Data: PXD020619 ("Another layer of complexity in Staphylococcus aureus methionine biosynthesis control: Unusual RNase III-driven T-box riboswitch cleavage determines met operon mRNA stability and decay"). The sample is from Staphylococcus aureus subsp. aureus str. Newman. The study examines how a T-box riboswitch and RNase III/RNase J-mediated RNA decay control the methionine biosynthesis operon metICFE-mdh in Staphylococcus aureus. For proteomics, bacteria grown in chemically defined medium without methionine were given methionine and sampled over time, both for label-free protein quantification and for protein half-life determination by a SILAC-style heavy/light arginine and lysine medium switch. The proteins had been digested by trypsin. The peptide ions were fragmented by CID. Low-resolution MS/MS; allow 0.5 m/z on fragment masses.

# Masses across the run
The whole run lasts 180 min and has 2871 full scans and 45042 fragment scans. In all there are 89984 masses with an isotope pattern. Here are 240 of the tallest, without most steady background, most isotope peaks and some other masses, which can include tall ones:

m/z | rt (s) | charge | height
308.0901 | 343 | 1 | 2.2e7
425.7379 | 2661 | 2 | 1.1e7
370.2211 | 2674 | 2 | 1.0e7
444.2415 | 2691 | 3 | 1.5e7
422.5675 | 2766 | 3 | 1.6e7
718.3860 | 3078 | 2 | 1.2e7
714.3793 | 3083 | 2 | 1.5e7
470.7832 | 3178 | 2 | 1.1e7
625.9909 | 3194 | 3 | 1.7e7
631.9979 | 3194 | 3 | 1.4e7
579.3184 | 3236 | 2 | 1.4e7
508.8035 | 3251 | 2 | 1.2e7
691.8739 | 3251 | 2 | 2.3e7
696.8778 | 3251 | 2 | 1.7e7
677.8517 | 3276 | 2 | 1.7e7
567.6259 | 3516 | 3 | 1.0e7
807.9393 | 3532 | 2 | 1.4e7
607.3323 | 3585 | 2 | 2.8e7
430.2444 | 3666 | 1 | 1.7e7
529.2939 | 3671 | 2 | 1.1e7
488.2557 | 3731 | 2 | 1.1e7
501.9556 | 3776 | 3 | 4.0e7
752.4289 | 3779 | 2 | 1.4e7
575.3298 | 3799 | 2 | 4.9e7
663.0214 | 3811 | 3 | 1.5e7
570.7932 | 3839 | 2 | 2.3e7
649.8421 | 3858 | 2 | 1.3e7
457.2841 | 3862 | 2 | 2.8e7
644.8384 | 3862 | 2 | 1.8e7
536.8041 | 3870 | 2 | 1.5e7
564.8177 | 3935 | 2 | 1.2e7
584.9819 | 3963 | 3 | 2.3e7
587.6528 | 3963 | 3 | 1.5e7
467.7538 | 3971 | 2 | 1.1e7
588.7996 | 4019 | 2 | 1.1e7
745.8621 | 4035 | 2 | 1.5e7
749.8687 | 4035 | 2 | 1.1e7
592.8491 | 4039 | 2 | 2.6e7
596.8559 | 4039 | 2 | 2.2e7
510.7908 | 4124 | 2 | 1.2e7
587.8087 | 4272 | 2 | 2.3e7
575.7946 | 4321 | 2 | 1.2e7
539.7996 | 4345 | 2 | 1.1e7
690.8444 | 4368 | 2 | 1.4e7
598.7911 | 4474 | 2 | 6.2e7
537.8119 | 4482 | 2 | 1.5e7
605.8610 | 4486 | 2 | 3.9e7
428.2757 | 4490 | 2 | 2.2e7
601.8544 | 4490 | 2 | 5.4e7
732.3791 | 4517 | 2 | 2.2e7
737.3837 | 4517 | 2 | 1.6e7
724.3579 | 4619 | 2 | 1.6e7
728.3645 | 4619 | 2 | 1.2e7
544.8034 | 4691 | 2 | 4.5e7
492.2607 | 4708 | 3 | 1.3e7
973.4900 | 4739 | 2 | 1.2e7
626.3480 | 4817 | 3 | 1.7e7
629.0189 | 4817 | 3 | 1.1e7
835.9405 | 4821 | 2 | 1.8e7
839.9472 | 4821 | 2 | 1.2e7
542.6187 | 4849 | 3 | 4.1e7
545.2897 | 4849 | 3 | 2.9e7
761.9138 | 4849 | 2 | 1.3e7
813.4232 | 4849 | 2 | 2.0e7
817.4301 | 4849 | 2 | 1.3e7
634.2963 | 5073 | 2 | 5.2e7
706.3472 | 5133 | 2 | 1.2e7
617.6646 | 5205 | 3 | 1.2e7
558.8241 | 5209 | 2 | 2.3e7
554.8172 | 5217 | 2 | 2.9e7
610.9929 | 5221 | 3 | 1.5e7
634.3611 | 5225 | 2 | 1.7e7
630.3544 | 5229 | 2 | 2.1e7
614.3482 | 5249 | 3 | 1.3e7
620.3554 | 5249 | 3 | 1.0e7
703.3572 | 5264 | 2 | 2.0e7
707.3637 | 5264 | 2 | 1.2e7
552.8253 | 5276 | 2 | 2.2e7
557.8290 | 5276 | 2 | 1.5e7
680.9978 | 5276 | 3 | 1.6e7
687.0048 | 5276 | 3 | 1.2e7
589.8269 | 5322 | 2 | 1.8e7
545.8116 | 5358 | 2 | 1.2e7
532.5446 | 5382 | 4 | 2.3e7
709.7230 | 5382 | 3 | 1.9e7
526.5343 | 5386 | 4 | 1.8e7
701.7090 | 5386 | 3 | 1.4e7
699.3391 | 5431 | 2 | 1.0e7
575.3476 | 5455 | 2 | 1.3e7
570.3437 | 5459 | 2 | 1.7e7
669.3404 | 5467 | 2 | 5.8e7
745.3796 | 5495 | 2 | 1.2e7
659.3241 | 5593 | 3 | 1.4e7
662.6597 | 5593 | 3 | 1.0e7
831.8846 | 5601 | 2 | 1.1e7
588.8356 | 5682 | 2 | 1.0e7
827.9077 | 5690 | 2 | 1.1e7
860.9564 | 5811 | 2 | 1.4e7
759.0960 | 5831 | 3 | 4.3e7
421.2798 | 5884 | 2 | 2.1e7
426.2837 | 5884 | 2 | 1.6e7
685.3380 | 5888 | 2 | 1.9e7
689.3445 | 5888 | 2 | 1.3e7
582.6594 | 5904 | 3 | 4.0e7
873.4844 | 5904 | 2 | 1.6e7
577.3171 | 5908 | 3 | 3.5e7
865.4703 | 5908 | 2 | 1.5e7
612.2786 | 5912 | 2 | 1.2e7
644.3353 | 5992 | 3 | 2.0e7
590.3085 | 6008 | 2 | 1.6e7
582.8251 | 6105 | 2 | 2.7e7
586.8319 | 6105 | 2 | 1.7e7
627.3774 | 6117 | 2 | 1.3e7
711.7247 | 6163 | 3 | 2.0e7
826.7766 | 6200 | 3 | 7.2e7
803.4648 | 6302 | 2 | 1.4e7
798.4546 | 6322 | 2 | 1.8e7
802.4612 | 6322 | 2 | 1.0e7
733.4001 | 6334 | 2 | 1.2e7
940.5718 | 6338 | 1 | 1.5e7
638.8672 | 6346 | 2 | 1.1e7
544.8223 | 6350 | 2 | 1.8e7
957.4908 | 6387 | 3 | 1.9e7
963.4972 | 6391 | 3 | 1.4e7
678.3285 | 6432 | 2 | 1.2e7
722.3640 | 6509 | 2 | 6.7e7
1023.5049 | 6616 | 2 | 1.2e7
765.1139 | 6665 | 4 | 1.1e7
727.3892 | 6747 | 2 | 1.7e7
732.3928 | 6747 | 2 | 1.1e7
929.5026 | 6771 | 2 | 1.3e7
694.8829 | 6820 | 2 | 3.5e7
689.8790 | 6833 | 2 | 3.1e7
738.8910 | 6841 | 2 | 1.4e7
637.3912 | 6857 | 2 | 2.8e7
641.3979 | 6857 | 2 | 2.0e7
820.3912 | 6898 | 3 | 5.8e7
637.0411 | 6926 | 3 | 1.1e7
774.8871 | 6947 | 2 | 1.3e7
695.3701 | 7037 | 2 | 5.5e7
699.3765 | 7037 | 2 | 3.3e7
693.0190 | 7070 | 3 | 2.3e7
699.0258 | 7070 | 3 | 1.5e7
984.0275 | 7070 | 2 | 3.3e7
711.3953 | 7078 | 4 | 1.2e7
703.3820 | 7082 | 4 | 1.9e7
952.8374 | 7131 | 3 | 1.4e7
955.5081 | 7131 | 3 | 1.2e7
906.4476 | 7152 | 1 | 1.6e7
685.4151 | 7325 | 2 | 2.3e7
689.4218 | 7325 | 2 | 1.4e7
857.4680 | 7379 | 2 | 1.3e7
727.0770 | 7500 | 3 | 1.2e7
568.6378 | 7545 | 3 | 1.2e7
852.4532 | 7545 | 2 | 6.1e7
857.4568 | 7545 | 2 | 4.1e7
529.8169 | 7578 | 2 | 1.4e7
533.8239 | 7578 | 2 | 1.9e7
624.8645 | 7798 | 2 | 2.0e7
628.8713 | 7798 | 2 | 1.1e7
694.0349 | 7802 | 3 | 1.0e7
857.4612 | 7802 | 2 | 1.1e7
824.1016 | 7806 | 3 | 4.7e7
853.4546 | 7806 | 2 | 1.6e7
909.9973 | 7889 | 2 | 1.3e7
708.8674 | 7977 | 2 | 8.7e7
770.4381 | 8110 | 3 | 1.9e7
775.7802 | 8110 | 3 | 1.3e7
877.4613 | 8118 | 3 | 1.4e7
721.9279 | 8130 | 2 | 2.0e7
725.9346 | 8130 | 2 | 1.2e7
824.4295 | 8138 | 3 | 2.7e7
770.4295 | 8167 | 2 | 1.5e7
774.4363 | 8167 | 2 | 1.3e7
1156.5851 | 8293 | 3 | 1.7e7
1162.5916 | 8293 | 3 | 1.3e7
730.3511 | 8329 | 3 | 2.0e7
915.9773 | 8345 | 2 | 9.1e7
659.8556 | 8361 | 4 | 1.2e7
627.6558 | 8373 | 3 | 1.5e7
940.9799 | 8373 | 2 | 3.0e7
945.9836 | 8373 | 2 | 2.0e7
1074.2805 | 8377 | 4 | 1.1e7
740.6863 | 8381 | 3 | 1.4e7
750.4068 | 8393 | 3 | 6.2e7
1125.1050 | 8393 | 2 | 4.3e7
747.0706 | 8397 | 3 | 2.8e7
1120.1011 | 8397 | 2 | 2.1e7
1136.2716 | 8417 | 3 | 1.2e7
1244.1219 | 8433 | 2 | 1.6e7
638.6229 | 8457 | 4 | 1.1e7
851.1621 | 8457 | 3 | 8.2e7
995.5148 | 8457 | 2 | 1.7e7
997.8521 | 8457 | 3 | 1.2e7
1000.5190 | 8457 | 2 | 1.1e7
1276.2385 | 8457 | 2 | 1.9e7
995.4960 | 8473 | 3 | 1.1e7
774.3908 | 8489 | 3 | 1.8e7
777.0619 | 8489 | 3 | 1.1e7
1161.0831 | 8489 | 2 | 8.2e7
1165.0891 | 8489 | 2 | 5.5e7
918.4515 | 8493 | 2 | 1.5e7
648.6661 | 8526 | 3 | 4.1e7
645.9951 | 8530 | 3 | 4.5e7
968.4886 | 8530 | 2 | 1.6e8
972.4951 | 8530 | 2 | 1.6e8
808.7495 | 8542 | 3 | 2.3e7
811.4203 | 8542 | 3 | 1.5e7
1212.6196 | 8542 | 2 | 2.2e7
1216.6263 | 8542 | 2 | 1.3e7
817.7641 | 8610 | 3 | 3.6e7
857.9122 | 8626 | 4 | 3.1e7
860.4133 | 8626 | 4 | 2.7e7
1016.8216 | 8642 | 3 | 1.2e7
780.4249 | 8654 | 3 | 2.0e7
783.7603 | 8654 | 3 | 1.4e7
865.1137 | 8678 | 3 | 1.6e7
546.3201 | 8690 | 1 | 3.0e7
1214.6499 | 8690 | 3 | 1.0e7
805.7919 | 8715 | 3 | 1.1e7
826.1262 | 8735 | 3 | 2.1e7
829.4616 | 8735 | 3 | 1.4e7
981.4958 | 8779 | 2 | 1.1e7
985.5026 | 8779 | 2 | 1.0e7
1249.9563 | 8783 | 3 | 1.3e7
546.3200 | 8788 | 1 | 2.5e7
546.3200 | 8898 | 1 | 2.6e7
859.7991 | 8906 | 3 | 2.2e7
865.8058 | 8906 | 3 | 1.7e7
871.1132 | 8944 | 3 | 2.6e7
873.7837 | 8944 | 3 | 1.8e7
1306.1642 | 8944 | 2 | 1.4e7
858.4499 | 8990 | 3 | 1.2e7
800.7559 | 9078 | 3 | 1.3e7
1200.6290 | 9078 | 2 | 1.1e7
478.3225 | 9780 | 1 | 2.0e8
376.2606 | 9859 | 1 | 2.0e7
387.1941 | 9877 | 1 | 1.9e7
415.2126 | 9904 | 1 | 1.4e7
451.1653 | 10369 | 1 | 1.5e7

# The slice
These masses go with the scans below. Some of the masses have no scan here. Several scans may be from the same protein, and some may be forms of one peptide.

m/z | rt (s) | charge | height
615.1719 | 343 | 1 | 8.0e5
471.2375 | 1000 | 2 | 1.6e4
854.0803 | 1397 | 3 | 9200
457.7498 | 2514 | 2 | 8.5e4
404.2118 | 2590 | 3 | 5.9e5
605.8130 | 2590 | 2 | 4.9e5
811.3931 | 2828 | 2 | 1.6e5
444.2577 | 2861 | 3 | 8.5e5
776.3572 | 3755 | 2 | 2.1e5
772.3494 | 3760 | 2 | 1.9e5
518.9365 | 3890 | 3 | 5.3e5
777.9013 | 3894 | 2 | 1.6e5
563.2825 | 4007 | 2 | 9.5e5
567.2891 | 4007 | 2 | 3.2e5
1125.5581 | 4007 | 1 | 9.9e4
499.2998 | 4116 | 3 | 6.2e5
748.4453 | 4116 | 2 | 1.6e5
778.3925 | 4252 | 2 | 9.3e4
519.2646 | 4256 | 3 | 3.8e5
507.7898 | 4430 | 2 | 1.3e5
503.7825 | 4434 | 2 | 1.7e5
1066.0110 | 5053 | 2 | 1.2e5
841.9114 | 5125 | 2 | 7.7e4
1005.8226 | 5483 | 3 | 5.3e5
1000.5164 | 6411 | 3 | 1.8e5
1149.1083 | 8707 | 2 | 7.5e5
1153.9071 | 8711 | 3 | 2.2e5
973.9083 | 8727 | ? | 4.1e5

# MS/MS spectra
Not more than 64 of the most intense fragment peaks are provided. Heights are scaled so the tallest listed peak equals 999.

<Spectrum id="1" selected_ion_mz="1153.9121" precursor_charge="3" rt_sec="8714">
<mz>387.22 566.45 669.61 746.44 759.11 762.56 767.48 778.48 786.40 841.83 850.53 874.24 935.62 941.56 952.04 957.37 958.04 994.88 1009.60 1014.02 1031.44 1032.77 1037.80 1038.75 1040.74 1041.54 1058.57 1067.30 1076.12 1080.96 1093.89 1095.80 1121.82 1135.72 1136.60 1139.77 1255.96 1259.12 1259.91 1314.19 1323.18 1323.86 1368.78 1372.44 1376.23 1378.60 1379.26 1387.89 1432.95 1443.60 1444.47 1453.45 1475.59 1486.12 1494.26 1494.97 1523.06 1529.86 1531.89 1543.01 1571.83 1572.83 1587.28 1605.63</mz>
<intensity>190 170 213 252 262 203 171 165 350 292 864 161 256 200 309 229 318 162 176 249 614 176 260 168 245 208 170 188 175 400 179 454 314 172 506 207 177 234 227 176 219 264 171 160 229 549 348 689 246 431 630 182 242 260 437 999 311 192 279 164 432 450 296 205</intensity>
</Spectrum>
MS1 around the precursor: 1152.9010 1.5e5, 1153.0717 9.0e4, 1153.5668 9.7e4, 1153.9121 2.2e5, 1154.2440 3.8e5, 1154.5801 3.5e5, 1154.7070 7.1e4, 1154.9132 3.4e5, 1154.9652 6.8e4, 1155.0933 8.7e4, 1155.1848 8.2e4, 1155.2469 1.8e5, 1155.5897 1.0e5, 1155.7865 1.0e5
Fragment matches:
1571.83 → y13
786.40 → y13^2
850.53 → y14^2 +K
1014.02 → y17^2 +LTI
1095.80 → y18^2 +Y
1259.12 → y21^2 +LVD
1323.18 → y22^2 +Q
1443.60 → y24^2 +LQ
1494.26 → y25^2 +T
1587.28 → y26^2 +W
1572.83 → y13 13C
Best candidate: NGDWTLQQLVDYLTIKPC(+57.02)ETFNLEYGTLK [highly likely]
Protein: Dihydroorotase (pyrC, P65905)

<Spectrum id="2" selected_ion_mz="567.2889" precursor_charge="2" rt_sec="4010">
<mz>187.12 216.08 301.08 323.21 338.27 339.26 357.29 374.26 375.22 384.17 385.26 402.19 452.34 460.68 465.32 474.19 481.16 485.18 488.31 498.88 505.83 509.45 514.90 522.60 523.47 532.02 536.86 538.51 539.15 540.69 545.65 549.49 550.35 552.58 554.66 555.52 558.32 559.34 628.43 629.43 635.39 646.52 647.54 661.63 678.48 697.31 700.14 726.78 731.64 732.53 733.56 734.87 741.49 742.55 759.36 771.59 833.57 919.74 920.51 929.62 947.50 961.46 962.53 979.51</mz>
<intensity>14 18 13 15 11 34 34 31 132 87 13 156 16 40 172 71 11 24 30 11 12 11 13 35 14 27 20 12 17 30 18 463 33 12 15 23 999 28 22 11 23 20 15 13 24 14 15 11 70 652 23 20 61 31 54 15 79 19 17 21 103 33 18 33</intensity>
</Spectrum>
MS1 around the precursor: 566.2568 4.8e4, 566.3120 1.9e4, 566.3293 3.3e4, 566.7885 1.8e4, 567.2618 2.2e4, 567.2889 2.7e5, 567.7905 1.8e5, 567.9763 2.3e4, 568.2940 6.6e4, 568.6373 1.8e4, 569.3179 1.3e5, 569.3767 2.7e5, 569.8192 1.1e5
Fragment matches:
375.22 → y3 +GYK(+8.01)
488.31 → y4 +I
635.39 → y5 +F
732.53 → y6 +P
833.57 → y7 +T
947.50 → y8 +N
474.19 → y8^2
532.02 → y9^2 +D
402.19 → b4
759.36 → b7 +PFI
979.51 → b9 +GY
357.29 → y3-18
929.62 → y8-18
465.32 → y8-18^2
384.17 → b4-18
628.43 → b6-18
741.49 → b7-18
961.46 → b9-18
374.26 → a4
558.32 → precursor-18^2
385.26 → b4-18 13C
629.43 → b6-18 13C
733.56 → y6 13C
742.55 → b7-18 13C
Best candidate: ADNTPFIGYK(+8.01) [almost certain]
Protein: Dihydroorotase (pyrC, P65905)

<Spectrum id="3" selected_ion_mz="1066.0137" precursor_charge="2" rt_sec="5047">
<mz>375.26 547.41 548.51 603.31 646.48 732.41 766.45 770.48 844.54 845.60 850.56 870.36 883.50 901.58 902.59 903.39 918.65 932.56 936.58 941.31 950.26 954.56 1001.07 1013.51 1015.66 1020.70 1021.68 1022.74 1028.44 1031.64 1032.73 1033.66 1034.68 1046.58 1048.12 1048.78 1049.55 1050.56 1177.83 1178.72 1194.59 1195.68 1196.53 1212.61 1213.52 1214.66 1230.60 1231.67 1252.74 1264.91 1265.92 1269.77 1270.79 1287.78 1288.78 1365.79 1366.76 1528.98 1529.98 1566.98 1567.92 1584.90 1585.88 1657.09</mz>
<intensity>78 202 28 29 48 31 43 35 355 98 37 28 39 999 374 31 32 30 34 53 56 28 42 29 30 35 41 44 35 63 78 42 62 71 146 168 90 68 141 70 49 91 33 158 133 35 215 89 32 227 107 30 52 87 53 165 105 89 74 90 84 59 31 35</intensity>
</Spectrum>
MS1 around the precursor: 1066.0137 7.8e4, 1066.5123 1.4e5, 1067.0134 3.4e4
Fragment matches:
375.26 → y3 +SIR
547.41 → y5 +GD
646.48 → y6 +V
844.54 → y8 +PT
901.58 → y9 +G
1177.83 → y11 +LY
1264.91 → y12 +S
1365.79 → y13 +T
1528.98 → y14 +Y
1657.09 → y15 +Q
950.26 → y17^2 +QN
603.31 → b5
766.45 → b6 +Y
954.56 → b8 +TS
1230.60 → b10 +LY
1287.78 → b11 +G
1584.90 → b14 +PTV
883.50 → y9-18
1046.58 → y10-18
850.56 → b7-17
936.58 → b8-18
1212.61 → b10-18
1269.77 → b11-18
1270.79 → b11-17
1566.98 → b14-18
548.51 → y5 13C
845.60 → y8 13C
902.59 → y9 13C
1178.72 → y11 13C
1213.52 → b10-18 13C
1231.67 → b10 13C
1265.92 → y12 13C
1288.78 → b11 13C
1529.98 → y14 13C
1585.88 → b14 13C
Best candidate: MTQNQYTSLYGPTVGDSIR [almost certain]
Protein: Urease subunit alpha (ureC, A6QJD0)

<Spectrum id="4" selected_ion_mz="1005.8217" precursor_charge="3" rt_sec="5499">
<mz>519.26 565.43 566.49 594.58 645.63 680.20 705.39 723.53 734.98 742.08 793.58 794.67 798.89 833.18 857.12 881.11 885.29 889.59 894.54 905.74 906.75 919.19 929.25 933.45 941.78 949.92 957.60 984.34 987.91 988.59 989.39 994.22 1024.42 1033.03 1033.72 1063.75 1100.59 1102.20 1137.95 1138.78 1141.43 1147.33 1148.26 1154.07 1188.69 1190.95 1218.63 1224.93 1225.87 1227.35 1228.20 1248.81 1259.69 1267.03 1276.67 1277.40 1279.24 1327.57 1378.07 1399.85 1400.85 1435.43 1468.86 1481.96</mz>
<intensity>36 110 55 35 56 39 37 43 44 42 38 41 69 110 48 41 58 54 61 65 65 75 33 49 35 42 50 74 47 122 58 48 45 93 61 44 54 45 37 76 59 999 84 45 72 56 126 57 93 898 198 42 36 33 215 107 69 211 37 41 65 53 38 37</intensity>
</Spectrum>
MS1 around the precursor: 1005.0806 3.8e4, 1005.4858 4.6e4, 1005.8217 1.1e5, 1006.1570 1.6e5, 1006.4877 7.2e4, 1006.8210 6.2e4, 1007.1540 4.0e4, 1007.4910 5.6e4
Fragment matches:
1100.59 → y9
1033.03 → y18^2
1147.33 → y20^2 +PM
1227.35 → y21^2 +C(+57.02)
1276.67 → y22^2 +V
1327.57 → y23^2 +T
1279.24 → b23^2
705.39 → b7-18
933.45 → b9-18
Best candidate: GGFTTVC(+57.02)PMPN(+0.98)TRPVPDSVEHFEALQK [less likely]; else GGFTTVC(+57.02)PMPNTRPVPDSVEHFEALQ(+0.98)K [less likely]
The fragments leave the site open.
Protein: Dihydroorotase (pyrC, P65905), if the peptide is right

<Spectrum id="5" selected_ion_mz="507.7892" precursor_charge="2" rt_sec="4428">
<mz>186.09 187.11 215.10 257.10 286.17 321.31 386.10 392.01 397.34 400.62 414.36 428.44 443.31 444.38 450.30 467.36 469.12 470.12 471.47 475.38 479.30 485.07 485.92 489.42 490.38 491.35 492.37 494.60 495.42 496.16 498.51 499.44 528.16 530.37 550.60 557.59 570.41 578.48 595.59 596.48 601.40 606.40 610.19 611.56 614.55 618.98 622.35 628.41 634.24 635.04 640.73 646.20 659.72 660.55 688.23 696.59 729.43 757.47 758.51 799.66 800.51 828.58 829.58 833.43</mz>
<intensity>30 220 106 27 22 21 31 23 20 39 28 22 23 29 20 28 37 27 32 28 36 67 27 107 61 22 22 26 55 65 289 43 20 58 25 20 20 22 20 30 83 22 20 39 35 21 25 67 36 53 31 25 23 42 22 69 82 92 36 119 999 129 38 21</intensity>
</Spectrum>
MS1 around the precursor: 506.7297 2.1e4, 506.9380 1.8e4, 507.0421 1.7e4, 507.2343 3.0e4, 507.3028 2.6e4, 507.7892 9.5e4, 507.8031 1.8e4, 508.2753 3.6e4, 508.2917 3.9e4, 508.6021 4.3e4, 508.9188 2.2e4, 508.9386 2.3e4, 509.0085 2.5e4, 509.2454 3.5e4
Fragment matches:
530.37 → y4
601.40 → y5 +A
729.43 → y6 +Q
800.51 → y7 +A
215.10 → b2 +TI
286.17 → b3 +A
414.36 → b4 +Q
397.34 → b4-17
467.36 → b5-18
187.11 → a2
Best candidate: TIAQAFLDK(+8.01) [highly likely]
Protein: S-ribosylhomocysteine lyase (luxS, A6QIX8)

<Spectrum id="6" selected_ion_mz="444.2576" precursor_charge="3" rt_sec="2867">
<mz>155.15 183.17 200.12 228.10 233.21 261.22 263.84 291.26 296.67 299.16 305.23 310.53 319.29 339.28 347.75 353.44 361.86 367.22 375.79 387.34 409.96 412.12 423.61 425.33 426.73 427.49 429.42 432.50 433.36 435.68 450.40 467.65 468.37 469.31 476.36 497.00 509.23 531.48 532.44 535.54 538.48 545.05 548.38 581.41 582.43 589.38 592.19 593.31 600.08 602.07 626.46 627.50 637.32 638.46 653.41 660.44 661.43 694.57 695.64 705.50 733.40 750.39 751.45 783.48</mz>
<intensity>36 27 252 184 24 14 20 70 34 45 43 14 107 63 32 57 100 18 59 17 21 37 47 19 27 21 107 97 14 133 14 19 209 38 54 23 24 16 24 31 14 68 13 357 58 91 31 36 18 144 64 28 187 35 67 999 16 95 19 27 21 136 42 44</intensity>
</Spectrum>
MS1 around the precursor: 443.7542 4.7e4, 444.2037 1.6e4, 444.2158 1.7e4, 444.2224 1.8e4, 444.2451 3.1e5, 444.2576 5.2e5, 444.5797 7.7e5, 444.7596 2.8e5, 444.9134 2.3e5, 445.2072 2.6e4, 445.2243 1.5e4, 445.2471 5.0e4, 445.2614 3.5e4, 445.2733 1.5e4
Fragment matches:
155.15 → y1 +K(+8.01)
637.32 → y6
319.29 → y6^2
750.39 → y7 +L
375.79 → y7^2
432.50 → y8^2 +L
468.37 → b4
581.41 → b5 +L
694.57 → b6 +L
347.75 → b6^2
469.31 → b4 13C
582.43 → b5 13C
638.46 → y6 13C
695.64 → b6 13C
751.45 → y7 13C
Best candidate: K(+8.01)MAELLPNSAIK(+8.01) [highly likely]
Protein: P-type Cu(+) transporter (copA2, A0A0N9QUU0)

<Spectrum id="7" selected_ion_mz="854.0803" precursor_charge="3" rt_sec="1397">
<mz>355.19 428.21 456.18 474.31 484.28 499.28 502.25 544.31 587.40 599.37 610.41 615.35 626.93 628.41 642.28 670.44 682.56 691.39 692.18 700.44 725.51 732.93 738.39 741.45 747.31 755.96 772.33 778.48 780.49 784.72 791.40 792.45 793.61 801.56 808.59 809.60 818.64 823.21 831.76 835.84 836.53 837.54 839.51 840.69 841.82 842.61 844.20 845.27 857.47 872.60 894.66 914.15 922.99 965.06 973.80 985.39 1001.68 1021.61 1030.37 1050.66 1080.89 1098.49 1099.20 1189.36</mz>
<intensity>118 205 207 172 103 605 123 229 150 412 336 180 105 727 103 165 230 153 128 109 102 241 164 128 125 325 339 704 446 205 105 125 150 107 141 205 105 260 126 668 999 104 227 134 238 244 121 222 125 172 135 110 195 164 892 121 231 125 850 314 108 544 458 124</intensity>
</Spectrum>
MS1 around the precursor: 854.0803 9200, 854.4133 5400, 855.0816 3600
Fragment matches:
544.31 → y5
857.47 → y8 +PSE
1050.66 → y10 +GK(+8.01)
780.49 → y14^2
845.27 → y15^2 +E
894.66 → y16^2 +V
922.99 → y17^2 +G
973.80 → y18^2 +T
1030.37 → y19^2 +I
1098.49 → y20^2 +H
778.48 → y21^3 +H
502.25 → b5
615.35 → b6 +I
872.60 → b9 +TGV
1001.68 → b10 +E
626.93 → b12^2 +HN
691.39 → b13^2 +E
755.96 → b14^2 +E
784.72 → b15^2 +G
839.51 → y8-18
484.28 → b5-18
682.56 → b13-18^2
840.69 → y8-18 13C
Best candidate: GGIHHITGVEHNEEGK(+8.01)PSESASNR(+10.01) [almost certain]
Protein: Pyruvate flavodoxin ferredoxin oxidoreductase, alpha subunit (porA, A0A0H3K8F3)

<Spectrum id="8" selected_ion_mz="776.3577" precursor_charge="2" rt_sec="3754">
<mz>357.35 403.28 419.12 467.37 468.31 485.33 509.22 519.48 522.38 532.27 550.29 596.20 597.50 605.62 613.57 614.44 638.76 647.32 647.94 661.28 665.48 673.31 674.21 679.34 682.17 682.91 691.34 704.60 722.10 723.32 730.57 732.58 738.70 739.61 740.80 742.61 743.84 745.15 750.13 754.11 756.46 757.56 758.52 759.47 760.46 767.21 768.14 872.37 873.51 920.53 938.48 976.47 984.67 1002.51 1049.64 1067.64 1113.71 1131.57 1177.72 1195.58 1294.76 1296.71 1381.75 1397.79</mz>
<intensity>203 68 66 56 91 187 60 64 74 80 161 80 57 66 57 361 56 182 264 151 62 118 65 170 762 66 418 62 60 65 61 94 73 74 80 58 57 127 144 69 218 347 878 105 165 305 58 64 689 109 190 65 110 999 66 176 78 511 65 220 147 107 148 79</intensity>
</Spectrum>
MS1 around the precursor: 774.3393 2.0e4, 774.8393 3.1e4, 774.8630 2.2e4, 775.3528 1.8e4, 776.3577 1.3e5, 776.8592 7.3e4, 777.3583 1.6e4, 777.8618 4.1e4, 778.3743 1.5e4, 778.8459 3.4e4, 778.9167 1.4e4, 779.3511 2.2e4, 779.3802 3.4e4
Fragment matches:
357.35 → y3 +TTK(+8.01)
485.33 → y4 +Q
614.44 → y5 +E
873.51 → y7 +VC(+57.02)
1002.51 → y8 +E
1131.57 → y9 +E
1294.76 → y10 +Y
647.94 → y10^2
1381.75 → y11 +S
691.34 → y11^2
550.29 → b5
679.34 → b6 +E
938.48 → b8 +VC(+57.02)
1067.64 → b9 +E
1195.58 → b10 +Q
1296.71 → b11 +T
1397.79 → b12 +T
467.37 → y4-18
468.31 → y4-17
756.46 → y6-18
1113.71 → y9-18
403.28 → b4-18
532.27 → b5-18
661.28 → b6-18
760.46 → b7-18
920.53 → b8-18
1049.64 → b9-18
522.38 → a5
767.21 → precursor-18^2
Best candidate: GLSYEEVC(+57.02)EQTTK(+8.01) [almost certain]
Protein: TatD related DNase (NWMN_0454, A0A0H3KEI4)

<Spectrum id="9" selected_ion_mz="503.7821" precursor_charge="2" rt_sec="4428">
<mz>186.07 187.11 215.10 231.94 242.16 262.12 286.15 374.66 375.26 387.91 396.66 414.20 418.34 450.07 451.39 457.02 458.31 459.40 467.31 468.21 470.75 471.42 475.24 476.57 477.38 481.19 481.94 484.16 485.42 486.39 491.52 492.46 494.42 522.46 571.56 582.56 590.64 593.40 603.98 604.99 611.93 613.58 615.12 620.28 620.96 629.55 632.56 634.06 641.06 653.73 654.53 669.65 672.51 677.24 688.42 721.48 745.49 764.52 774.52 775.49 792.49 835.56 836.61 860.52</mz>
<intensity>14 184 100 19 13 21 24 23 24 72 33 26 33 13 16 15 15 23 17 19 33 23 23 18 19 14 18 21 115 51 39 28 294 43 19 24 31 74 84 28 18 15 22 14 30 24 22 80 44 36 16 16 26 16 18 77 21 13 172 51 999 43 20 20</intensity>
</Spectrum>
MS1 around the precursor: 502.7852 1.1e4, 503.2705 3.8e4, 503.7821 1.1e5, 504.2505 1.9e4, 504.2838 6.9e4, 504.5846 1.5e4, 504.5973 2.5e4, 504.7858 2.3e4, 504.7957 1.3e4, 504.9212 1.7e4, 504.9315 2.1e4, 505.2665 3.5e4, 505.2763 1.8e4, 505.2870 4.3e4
Relative to scan 5, this peptide measures about 8.01 Da lighter. Recurring here: that scan's b2, b3 and b4. Shifted by that mass: that scan's y4 to 522.46, y5 to 593.40, y6 to 721.48, y7 to 792.49.
Fragment matches:
262.12 → y2 +DK
375.26 → y3 +L
522.46 → y4 +F
593.40 → y5 +A
721.48 → y6 +Q
792.49 → y7 +A
215.10 → b2 +TI
286.15 → b3 +A
414.20 → b4 +Q
485.42 → b5 +A
632.56 → b6 +F
745.49 → b7 +L
860.52 → b8 +D
774.52 → y7-18
187.11 → a2
486.39 → b5 13C
Best candidate: TIAQAFLDK [almost certain]
Protein: S-ribosylhomocysteine lyase (luxS, A6QIX8)

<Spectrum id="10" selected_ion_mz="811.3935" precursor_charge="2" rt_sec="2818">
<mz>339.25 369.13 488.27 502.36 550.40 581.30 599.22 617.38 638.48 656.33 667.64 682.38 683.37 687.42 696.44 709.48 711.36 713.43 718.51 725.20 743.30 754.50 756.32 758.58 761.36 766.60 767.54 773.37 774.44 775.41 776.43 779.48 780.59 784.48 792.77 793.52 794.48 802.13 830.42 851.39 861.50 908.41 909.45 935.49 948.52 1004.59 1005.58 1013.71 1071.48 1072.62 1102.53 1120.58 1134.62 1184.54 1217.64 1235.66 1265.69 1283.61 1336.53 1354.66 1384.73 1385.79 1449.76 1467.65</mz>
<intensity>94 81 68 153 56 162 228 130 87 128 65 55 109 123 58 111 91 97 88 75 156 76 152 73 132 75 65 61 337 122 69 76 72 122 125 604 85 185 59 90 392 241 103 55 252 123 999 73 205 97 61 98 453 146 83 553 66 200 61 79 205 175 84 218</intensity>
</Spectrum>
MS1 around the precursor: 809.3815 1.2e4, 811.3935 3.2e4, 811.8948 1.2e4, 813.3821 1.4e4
Fragment matches:
339.25 → y3 +AIK(+8.01)
502.36 → y4 +Y
687.42 → y6 +NA
774.44 → y7 +S
861.50 → y8 +S
948.52 → y9 +S
1005.58 → y10 +G
1134.62 → y11 +E
1235.66 → y12 +T
718.51 → y14^2 +TV
488.27 → b5
617.38 → b6 +E
761.36 → b8 +GS
935.49 → b10 +SS
1120.58 → b12 +NA
1283.61 → b13 +Y
1354.66 → b14 +A
1467.65 → b15 +I
1217.64 → y12-18
369.13 → b4-18
599.22 → b6-18
656.33 → b7-18
743.30 → b8-18
830.42 → b9-18
1102.53 → b12-18
1265.69 → b13-18
1336.53 → b14-18
1449.76 → b15-18
775.41 → y7 13C
Best candidate: GETVTEGSSSNAYAIK(+8.01) [almost certain]
Protein: D-alanine aminotransferase (dat, P63511)

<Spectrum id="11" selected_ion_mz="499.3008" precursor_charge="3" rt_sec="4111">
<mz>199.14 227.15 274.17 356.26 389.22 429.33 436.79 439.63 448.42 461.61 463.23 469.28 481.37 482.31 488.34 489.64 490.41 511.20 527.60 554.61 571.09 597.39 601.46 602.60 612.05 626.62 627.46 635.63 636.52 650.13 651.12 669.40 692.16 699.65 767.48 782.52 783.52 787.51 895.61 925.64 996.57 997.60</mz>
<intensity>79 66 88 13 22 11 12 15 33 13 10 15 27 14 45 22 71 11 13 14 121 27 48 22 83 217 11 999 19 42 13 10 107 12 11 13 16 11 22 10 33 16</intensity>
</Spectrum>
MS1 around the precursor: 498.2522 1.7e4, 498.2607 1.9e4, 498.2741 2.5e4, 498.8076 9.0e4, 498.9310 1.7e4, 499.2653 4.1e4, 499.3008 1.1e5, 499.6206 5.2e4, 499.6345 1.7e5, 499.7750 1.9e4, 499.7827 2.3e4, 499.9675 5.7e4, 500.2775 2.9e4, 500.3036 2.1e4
Fragment matches:
274.17 → y2 +VR
389.22 → y3 +D
488.34 → y4 +V
601.46 → y5 +I
571.09 → y10^2
635.63 → y11^2 +E
692.16 → y12^2 +L
227.15 → b2 +LL
895.61 → b8
448.42 → b8^2
612.05 → b11^2 +IVD
626.62 → y11-18^2
199.14 → a2
602.60 → y5 13C
Best candidate: LLESKPVQIVDVR [almost certain]
Protein: Uncharacterized protein (NWMN_1650, A0A0H3K8U3)

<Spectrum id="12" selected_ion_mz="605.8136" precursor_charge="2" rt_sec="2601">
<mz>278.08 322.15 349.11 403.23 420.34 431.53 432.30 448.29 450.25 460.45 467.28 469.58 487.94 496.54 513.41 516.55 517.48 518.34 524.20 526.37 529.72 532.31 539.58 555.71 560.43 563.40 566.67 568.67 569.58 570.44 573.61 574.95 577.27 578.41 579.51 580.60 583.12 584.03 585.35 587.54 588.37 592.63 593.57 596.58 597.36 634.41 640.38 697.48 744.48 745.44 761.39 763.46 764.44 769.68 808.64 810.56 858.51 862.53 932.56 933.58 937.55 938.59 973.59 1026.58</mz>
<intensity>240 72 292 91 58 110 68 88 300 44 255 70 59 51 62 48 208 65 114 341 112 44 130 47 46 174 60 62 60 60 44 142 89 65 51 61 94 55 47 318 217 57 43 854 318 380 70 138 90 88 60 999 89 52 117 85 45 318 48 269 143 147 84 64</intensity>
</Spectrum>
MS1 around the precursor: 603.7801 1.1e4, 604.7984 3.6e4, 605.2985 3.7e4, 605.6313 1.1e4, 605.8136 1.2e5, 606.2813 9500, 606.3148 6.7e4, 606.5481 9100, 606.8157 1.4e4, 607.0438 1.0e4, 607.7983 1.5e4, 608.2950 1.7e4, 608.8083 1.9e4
Fragment matches:
322.15 → y2 +HR(+10.01)
450.25 → y3 +Q
563.40 → y4 +I
634.41 → y5 +A
763.46 → y6 +E
862.53 → y7 +V
933.58 → y8 +A
467.28 → y8^2
278.08 → b2 +YN
349.11 → b3 +A
448.29 → b4 +V
577.27 → b5 +E
761.39 → b7 +AI
1026.58 → b9 +QH
744.48 → b7-17
420.34 → a4
596.58 → precursor-18^2
764.44 → y6 13C
Best candidate: YNAVEAIQHR(+10.01) [almost certain]
Protein: D-alanine aminotransferase (dat, P63511)

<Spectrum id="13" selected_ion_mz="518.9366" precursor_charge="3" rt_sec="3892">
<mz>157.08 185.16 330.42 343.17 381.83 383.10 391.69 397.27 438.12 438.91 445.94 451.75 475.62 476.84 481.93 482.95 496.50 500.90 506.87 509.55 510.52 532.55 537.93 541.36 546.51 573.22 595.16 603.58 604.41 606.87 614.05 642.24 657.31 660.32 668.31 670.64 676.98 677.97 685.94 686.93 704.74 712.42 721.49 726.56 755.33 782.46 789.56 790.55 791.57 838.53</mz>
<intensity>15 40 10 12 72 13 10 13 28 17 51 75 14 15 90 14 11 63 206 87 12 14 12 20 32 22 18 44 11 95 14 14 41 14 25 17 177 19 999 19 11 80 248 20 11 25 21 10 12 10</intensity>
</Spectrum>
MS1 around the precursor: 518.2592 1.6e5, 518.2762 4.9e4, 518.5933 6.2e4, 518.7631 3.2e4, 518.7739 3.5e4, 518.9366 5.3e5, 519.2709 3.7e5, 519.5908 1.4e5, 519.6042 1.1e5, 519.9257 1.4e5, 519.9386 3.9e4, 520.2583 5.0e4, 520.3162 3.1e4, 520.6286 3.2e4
Fragment matches:
668.31 → y6
782.46 → y7 +N
541.36 → y10^2 +EGL
606.87 → y11^2 +M
657.31 → y12^2 +T
685.94 → y13^2 +G
721.49 → y14^2 +A
185.16 → b2 +LA
676.98 → y13-18^2
712.42 → y14-18^2
Best candidate: LAGTMEGLNGDVIHK [almost certain]
Protein: S-ribosylhomocysteine lyase (luxS, A6QIX8)

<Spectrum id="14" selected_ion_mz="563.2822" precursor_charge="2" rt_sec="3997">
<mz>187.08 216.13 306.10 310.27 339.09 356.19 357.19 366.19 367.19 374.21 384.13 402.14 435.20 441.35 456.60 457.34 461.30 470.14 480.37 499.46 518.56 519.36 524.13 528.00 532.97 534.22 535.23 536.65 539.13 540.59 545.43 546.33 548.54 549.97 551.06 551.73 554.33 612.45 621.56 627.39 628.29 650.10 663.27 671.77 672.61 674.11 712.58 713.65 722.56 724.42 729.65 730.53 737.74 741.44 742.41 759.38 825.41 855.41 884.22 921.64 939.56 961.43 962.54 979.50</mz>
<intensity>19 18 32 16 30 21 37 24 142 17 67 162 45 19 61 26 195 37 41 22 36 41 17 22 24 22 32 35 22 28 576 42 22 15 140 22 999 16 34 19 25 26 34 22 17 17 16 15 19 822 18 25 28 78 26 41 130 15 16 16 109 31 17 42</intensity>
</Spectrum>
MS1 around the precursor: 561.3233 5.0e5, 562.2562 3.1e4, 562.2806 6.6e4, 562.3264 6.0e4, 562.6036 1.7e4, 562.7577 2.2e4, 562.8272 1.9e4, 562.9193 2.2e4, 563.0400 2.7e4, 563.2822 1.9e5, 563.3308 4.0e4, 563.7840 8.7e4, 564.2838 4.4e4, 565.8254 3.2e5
Compared with scan 2, this peptide measures about 8.01 Da lighter. The peaks in common include that scan's b4, b7 and b9. Moved by the same mass: scan 2's y3 to 367.19, y4 to 480.37, y6 to 724.42, y7 to 825.41, y8 to 939.56.
Fragment matches:
367.19 → y3 +GYK
480.37 → y4 +I
724.42 → y6 +PF
825.41 → y7 +T
939.56 → y8 +N
402.14 → b4
759.38 → b7 +PFI
979.50 → b9 +GY
461.30 → y8-18^2
384.13 → b4-18
628.29 → b6-18
741.44 → b7-18
961.43 → b9-18
554.33 → precursor-18^2
962.54 → b9-18 13C
Best candidate: ADNTPFIGYK [almost certain]
Protein: Dihydroorotase (pyrC, P65905)

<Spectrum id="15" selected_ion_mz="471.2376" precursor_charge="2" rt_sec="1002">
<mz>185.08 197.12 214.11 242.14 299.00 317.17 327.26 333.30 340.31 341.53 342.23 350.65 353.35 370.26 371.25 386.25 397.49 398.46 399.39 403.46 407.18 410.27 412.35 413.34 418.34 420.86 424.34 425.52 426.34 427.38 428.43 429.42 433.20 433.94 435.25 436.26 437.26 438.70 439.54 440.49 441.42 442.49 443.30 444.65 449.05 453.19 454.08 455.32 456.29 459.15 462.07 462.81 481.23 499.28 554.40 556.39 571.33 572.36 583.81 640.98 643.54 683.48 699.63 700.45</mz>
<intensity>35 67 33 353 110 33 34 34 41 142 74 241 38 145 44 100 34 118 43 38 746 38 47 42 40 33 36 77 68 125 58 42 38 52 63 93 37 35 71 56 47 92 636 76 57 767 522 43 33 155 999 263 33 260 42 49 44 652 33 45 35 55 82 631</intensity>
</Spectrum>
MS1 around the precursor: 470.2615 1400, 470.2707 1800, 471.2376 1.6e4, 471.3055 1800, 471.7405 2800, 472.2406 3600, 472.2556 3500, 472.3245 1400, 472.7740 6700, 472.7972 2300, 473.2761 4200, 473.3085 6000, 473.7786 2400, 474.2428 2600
Fragment matches:
185.08 → y1 +R(+10.01)
386.25 → y3 +SN
443.30 → y4 +G
572.36 → y5 +E
700.45 → y6 +Q
350.65 → y6^2
407.18 → y7^2 +I
242.14 → b3 +GAI
370.26 → b4 +Q
499.28 → b5 +E
556.39 → b6 +G
398.46 → y7-18^2
481.23 → b5-18
462.07 → precursor-18^2
371.25 → b4 13C
Best candidate: GAIQEGSNR(+10.01) [almost certain]
Protein: Pyruvate flavodoxin ferredoxin oxidoreductase, alpha subunit (porA, A0A0H3K8F3)

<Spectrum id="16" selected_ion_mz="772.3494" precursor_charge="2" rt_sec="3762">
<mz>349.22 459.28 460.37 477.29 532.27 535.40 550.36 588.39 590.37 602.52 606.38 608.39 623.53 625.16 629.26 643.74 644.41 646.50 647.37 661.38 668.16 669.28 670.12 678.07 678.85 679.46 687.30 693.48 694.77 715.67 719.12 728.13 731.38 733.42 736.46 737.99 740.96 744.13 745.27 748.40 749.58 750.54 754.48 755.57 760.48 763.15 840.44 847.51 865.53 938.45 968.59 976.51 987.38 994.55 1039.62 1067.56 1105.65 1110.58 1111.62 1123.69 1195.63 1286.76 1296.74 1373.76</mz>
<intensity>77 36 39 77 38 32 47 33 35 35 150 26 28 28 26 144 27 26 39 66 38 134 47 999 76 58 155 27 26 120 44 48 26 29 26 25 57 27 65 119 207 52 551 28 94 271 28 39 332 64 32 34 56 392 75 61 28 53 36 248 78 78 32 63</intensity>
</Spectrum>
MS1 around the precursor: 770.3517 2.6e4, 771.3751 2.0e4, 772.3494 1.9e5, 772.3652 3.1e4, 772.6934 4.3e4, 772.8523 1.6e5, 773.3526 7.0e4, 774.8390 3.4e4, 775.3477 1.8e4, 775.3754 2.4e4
Relative to scan 8, the neutral mass is about 8.02 Da lighter. Shared peaks include scan 8's b5, b6, b8, b9, b10 and b11. Shifted by that mass: scan 8's y3 to 349.22, y4 to 477.29, y5 to 606.38, y7 to 865.53, y8 to 994.55.
Fragment matches:
349.22 → y3 +TTK
477.29 → y4 +Q
606.38 → y5 +E
865.53 → y7 +VC(+57.02)
994.55 → y8 +E
1123.69 → y9 +E
1286.76 → y10 +Y
643.74 → y10^2
1373.76 → y11 +S
687.30 → y11^2
550.36 → b5
679.46 → b6 +E
938.45 → b8 +VC(+57.02)
1067.56 → b9 +E
1195.63 → b10 +Q
1296.74 → b11 +T
459.28 → y4-18
460.37 → y4-17
588.39 → y5-18
748.40 → y6-18
749.58 → y6-17
847.51 → y7-18
976.51 → y8-18
1105.65 → y9-18
532.27 → b5-18
661.38 → b6-18
760.48 → b7-18
Best candidate: GLSYEEVC(+57.02)EQTTK [almost certain]
Protein: TatD related DNase (NWMN_0454, A0A0H3KEI4)

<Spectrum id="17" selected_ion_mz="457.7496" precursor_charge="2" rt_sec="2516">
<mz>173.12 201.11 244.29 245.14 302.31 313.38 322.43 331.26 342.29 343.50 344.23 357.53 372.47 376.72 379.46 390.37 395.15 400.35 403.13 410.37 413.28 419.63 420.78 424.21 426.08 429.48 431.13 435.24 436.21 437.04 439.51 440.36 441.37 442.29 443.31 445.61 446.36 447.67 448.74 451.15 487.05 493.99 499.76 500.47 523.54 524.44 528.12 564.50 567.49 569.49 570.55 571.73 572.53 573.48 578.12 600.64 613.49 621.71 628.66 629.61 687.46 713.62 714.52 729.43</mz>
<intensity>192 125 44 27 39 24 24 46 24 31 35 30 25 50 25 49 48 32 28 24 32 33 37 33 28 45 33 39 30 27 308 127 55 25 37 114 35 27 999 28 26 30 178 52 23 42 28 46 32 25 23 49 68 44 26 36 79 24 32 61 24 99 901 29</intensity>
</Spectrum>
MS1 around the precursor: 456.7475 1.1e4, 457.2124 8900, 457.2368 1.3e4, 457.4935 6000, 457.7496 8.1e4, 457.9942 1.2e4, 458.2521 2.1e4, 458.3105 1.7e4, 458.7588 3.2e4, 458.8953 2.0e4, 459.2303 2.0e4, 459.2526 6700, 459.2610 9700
Fragment matches: nothing assigned
Best candidate: not identified

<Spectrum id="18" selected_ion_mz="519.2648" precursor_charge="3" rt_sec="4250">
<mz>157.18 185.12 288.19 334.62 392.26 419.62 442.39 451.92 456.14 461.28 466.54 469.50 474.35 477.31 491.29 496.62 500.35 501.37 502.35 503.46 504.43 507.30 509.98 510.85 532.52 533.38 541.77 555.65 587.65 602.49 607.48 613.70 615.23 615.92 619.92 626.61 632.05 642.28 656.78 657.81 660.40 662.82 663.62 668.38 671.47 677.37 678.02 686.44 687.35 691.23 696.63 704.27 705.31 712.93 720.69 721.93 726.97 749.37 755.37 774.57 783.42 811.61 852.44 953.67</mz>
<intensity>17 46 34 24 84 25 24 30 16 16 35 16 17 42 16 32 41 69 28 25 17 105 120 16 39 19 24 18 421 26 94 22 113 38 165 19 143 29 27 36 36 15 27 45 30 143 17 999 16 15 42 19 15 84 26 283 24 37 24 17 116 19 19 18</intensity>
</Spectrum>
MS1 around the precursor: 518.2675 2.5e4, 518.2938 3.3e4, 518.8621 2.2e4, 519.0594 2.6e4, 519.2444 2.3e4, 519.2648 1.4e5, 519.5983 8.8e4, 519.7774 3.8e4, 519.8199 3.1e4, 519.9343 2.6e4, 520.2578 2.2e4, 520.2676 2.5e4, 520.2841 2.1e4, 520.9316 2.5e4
Against scan 13, this peptide measures about 0.98 Da heavier. The peaks in common include scan 13's b2, y6, y10^2, y12^2, y13^2 and y14^2.
Fragment matches:
668.38 → y6
783.42 → y7 +N(+0.98)
392.26 → y7^2
477.31 → y9^2 +GL
541.77 → y10^2 +E
607.48 → y11^2 +M
657.81 → y12^2 +T
686.44 → y13^2 +G
721.93 → y14^2 +A
185.12 → b2 +LA
660.40 → b7
677.37 → y13-18^2
712.93 → y14-18^2
642.28 → b7-18
755.37 → b8-18
Best candidate: LAGTMEGLN(+0.98)GDVIHK [almost certain]
Protein: S-ribosylhomocysteine lyase (luxS, A6QIX8)

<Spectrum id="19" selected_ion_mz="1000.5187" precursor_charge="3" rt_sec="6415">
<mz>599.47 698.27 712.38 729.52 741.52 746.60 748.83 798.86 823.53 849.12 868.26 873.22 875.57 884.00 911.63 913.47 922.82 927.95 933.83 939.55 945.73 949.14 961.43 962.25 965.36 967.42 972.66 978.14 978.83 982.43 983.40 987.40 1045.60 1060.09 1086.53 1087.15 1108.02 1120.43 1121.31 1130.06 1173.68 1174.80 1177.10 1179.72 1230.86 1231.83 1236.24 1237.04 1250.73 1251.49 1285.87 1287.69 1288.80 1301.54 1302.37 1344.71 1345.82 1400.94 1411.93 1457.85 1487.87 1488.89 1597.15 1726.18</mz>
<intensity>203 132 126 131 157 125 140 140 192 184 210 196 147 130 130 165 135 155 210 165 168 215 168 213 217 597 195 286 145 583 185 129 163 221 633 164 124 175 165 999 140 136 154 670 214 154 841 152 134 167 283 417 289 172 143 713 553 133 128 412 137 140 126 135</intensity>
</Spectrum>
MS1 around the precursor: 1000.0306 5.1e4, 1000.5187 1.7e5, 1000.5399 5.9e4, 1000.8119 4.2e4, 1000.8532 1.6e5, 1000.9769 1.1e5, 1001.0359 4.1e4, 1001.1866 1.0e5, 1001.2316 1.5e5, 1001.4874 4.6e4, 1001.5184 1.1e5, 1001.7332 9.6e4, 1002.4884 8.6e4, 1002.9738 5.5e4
Fragment matches:
823.53 → y8
748.83 → y14^2
849.12 → y16^2 +VT
913.47 → y17^2 +E
949.14 → y18^2 +A
1086.53 → y21^2 +STS
1130.06 → y22^2 +S
1179.72 → y23^2 +V
1236.24 → y24^2 +I
1285.87 → y25^2 +V
741.52 → b7
1230.86 → b24^2
Best candidate: NADEVIVSSTSAEVTPVIK(+8.01)LDGEPVNDGK(+8.01) [highly likely]
Protein: a variant or close relative of D-alanine aminotransferase (dat, P63511)

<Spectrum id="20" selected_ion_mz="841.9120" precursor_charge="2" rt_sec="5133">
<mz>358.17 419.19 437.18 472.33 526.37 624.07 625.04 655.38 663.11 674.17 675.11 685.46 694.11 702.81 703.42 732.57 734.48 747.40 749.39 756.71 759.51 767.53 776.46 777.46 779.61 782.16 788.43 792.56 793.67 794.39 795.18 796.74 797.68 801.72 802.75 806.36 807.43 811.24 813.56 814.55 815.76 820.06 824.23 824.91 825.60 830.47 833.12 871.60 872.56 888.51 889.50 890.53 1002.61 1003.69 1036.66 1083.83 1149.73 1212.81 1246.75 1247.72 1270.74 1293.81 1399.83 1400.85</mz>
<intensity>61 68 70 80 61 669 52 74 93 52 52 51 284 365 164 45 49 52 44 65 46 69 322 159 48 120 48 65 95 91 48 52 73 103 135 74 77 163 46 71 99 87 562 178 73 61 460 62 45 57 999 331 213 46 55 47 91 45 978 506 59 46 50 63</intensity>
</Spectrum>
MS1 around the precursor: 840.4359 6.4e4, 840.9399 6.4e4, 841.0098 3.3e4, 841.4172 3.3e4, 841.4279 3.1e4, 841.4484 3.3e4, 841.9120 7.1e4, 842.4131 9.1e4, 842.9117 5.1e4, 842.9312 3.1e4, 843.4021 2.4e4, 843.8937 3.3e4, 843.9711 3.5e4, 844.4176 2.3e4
Fragment matches:
526.37 → y4
655.38 → y5 +E
792.56 → y6 +H
889.50 → y7 +P
1002.61 → y8 +L
1149.73 → y9 +F
1246.75 → y10 +P
624.07 → y10^2
702.81 → y12^2 +GT
437.18 → b4
794.39 → b7 +PFL
1270.74 → b11
1399.83 → b12 +E
871.60 → y7-18
694.11 → y12-18^2
419.19 → b4-18
776.46 → b7-18
833.12 → precursor-18^2
777.46 → b7-18 13C
890.53 → y7 13C
1003.69 → y8 13C
1247.72 → y10 13C
Best candidate: YDGTPFLPHEIEEK(+8.01) [almost certain]
Protein: Pyruvate flavodoxin ferredoxin oxidoreductase, alpha subunit (porA, A0A0H3K8F3)

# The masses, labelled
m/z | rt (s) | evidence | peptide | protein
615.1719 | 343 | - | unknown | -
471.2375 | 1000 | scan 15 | GAIQEGSNR(+10.01) | porA
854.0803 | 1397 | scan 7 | GGIHHITGVEHNEEGK(+8.01)PSESASNR(+10.01) | porA
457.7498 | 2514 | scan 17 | unknown | -
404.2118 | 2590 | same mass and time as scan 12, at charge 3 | YNAVEAIQHR(+10.01) | dat
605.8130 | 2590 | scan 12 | YNAVEAIQHR(+10.01) | dat
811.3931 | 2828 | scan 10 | GETVTEGSSSNAYAIK(+8.01) | dat
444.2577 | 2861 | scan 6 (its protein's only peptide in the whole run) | K(+8.01)MAELLPNSAIK(+8.01) | copA2 (rests on one peptide)
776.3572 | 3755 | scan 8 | GLSYEEVC(+57.02)EQTTK(+8.01) | TatD related DNase (A0A0H3KEI4)
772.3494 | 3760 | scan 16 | GLSYEEVC(+57.02)EQTTK | TatD related DNase (A0A0H3KEI4)
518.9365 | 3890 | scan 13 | LAGTMEGLNGDVIHK | luxS
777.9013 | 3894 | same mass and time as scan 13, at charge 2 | LAGTMEGLNGDVIHK | luxS
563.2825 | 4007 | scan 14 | ADNTPFIGYK | pyrC
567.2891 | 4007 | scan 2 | ADNTPFIGYK(+8.01) | pyrC
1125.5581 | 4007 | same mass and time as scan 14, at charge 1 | ADNTPFIGYK | pyrC
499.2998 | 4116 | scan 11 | LLESKPVQIVDVR | Uncharacterized protein (A0A0H3K8U3)
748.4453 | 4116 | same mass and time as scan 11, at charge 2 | LLESKPVQIVDVR | Uncharacterized protein (A0A0H3K8U3)
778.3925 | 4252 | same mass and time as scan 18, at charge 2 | LAGTMEGLN(+0.98)GDVIHK | luxS
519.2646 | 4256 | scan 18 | LAGTMEGLN(+0.98)GDVIHK | luxS
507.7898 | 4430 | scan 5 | TIAQAFLDK(+8.01) | luxS
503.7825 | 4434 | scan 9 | TIAQAFLDK | luxS
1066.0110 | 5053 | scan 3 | MTQNQYTSLYGPTVGDSIR | ureC
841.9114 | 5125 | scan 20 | YDGTPFLPHEIEEK(+8.01) | porA
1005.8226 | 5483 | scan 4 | GGFTTVC(+57.02)PMPN(+0.98)TRPVPDSVEHFEALQK (only a guess) | pyrC, if the peptide is right
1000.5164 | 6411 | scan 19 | NADEVIVSSTSAEVTPVIK(+8.01)LDGEPVNDGK(+8.01) | a variant or close relative of dat
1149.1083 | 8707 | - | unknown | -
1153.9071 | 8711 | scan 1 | NGDWTLQQLVDYLTIKPC(+57.02)ETFNLEYGTLK | pyrC
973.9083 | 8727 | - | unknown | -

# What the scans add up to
- Scans 1, 2 and 14: 2 peptides of Dihydroorotase (pyrC, P65905). These scans cover residues 340-368 and 395-404 of its 424 residues. Scan 4 may belong here too.
- Scans 5, 9, 13 and 18: 2 peptides of S-ribosylhomocysteine lyase (luxS, A6QIX8). These scans cover residues 23-37 and 136-144 of its 156 residues.
- Scans 7, 15 and 20: 3 peptides of Pyruvate flavodoxin ferredoxin oxidoreductase, alpha subunit (porA, A0A0H3K8F3). These scans cover residues 424-447, 488-496 and 561-574 of its 586 residues.
- Scans 10, 12 and 19: 3 peptides of D-alanine aminotransferase (dat, P63511) or of its close relatives.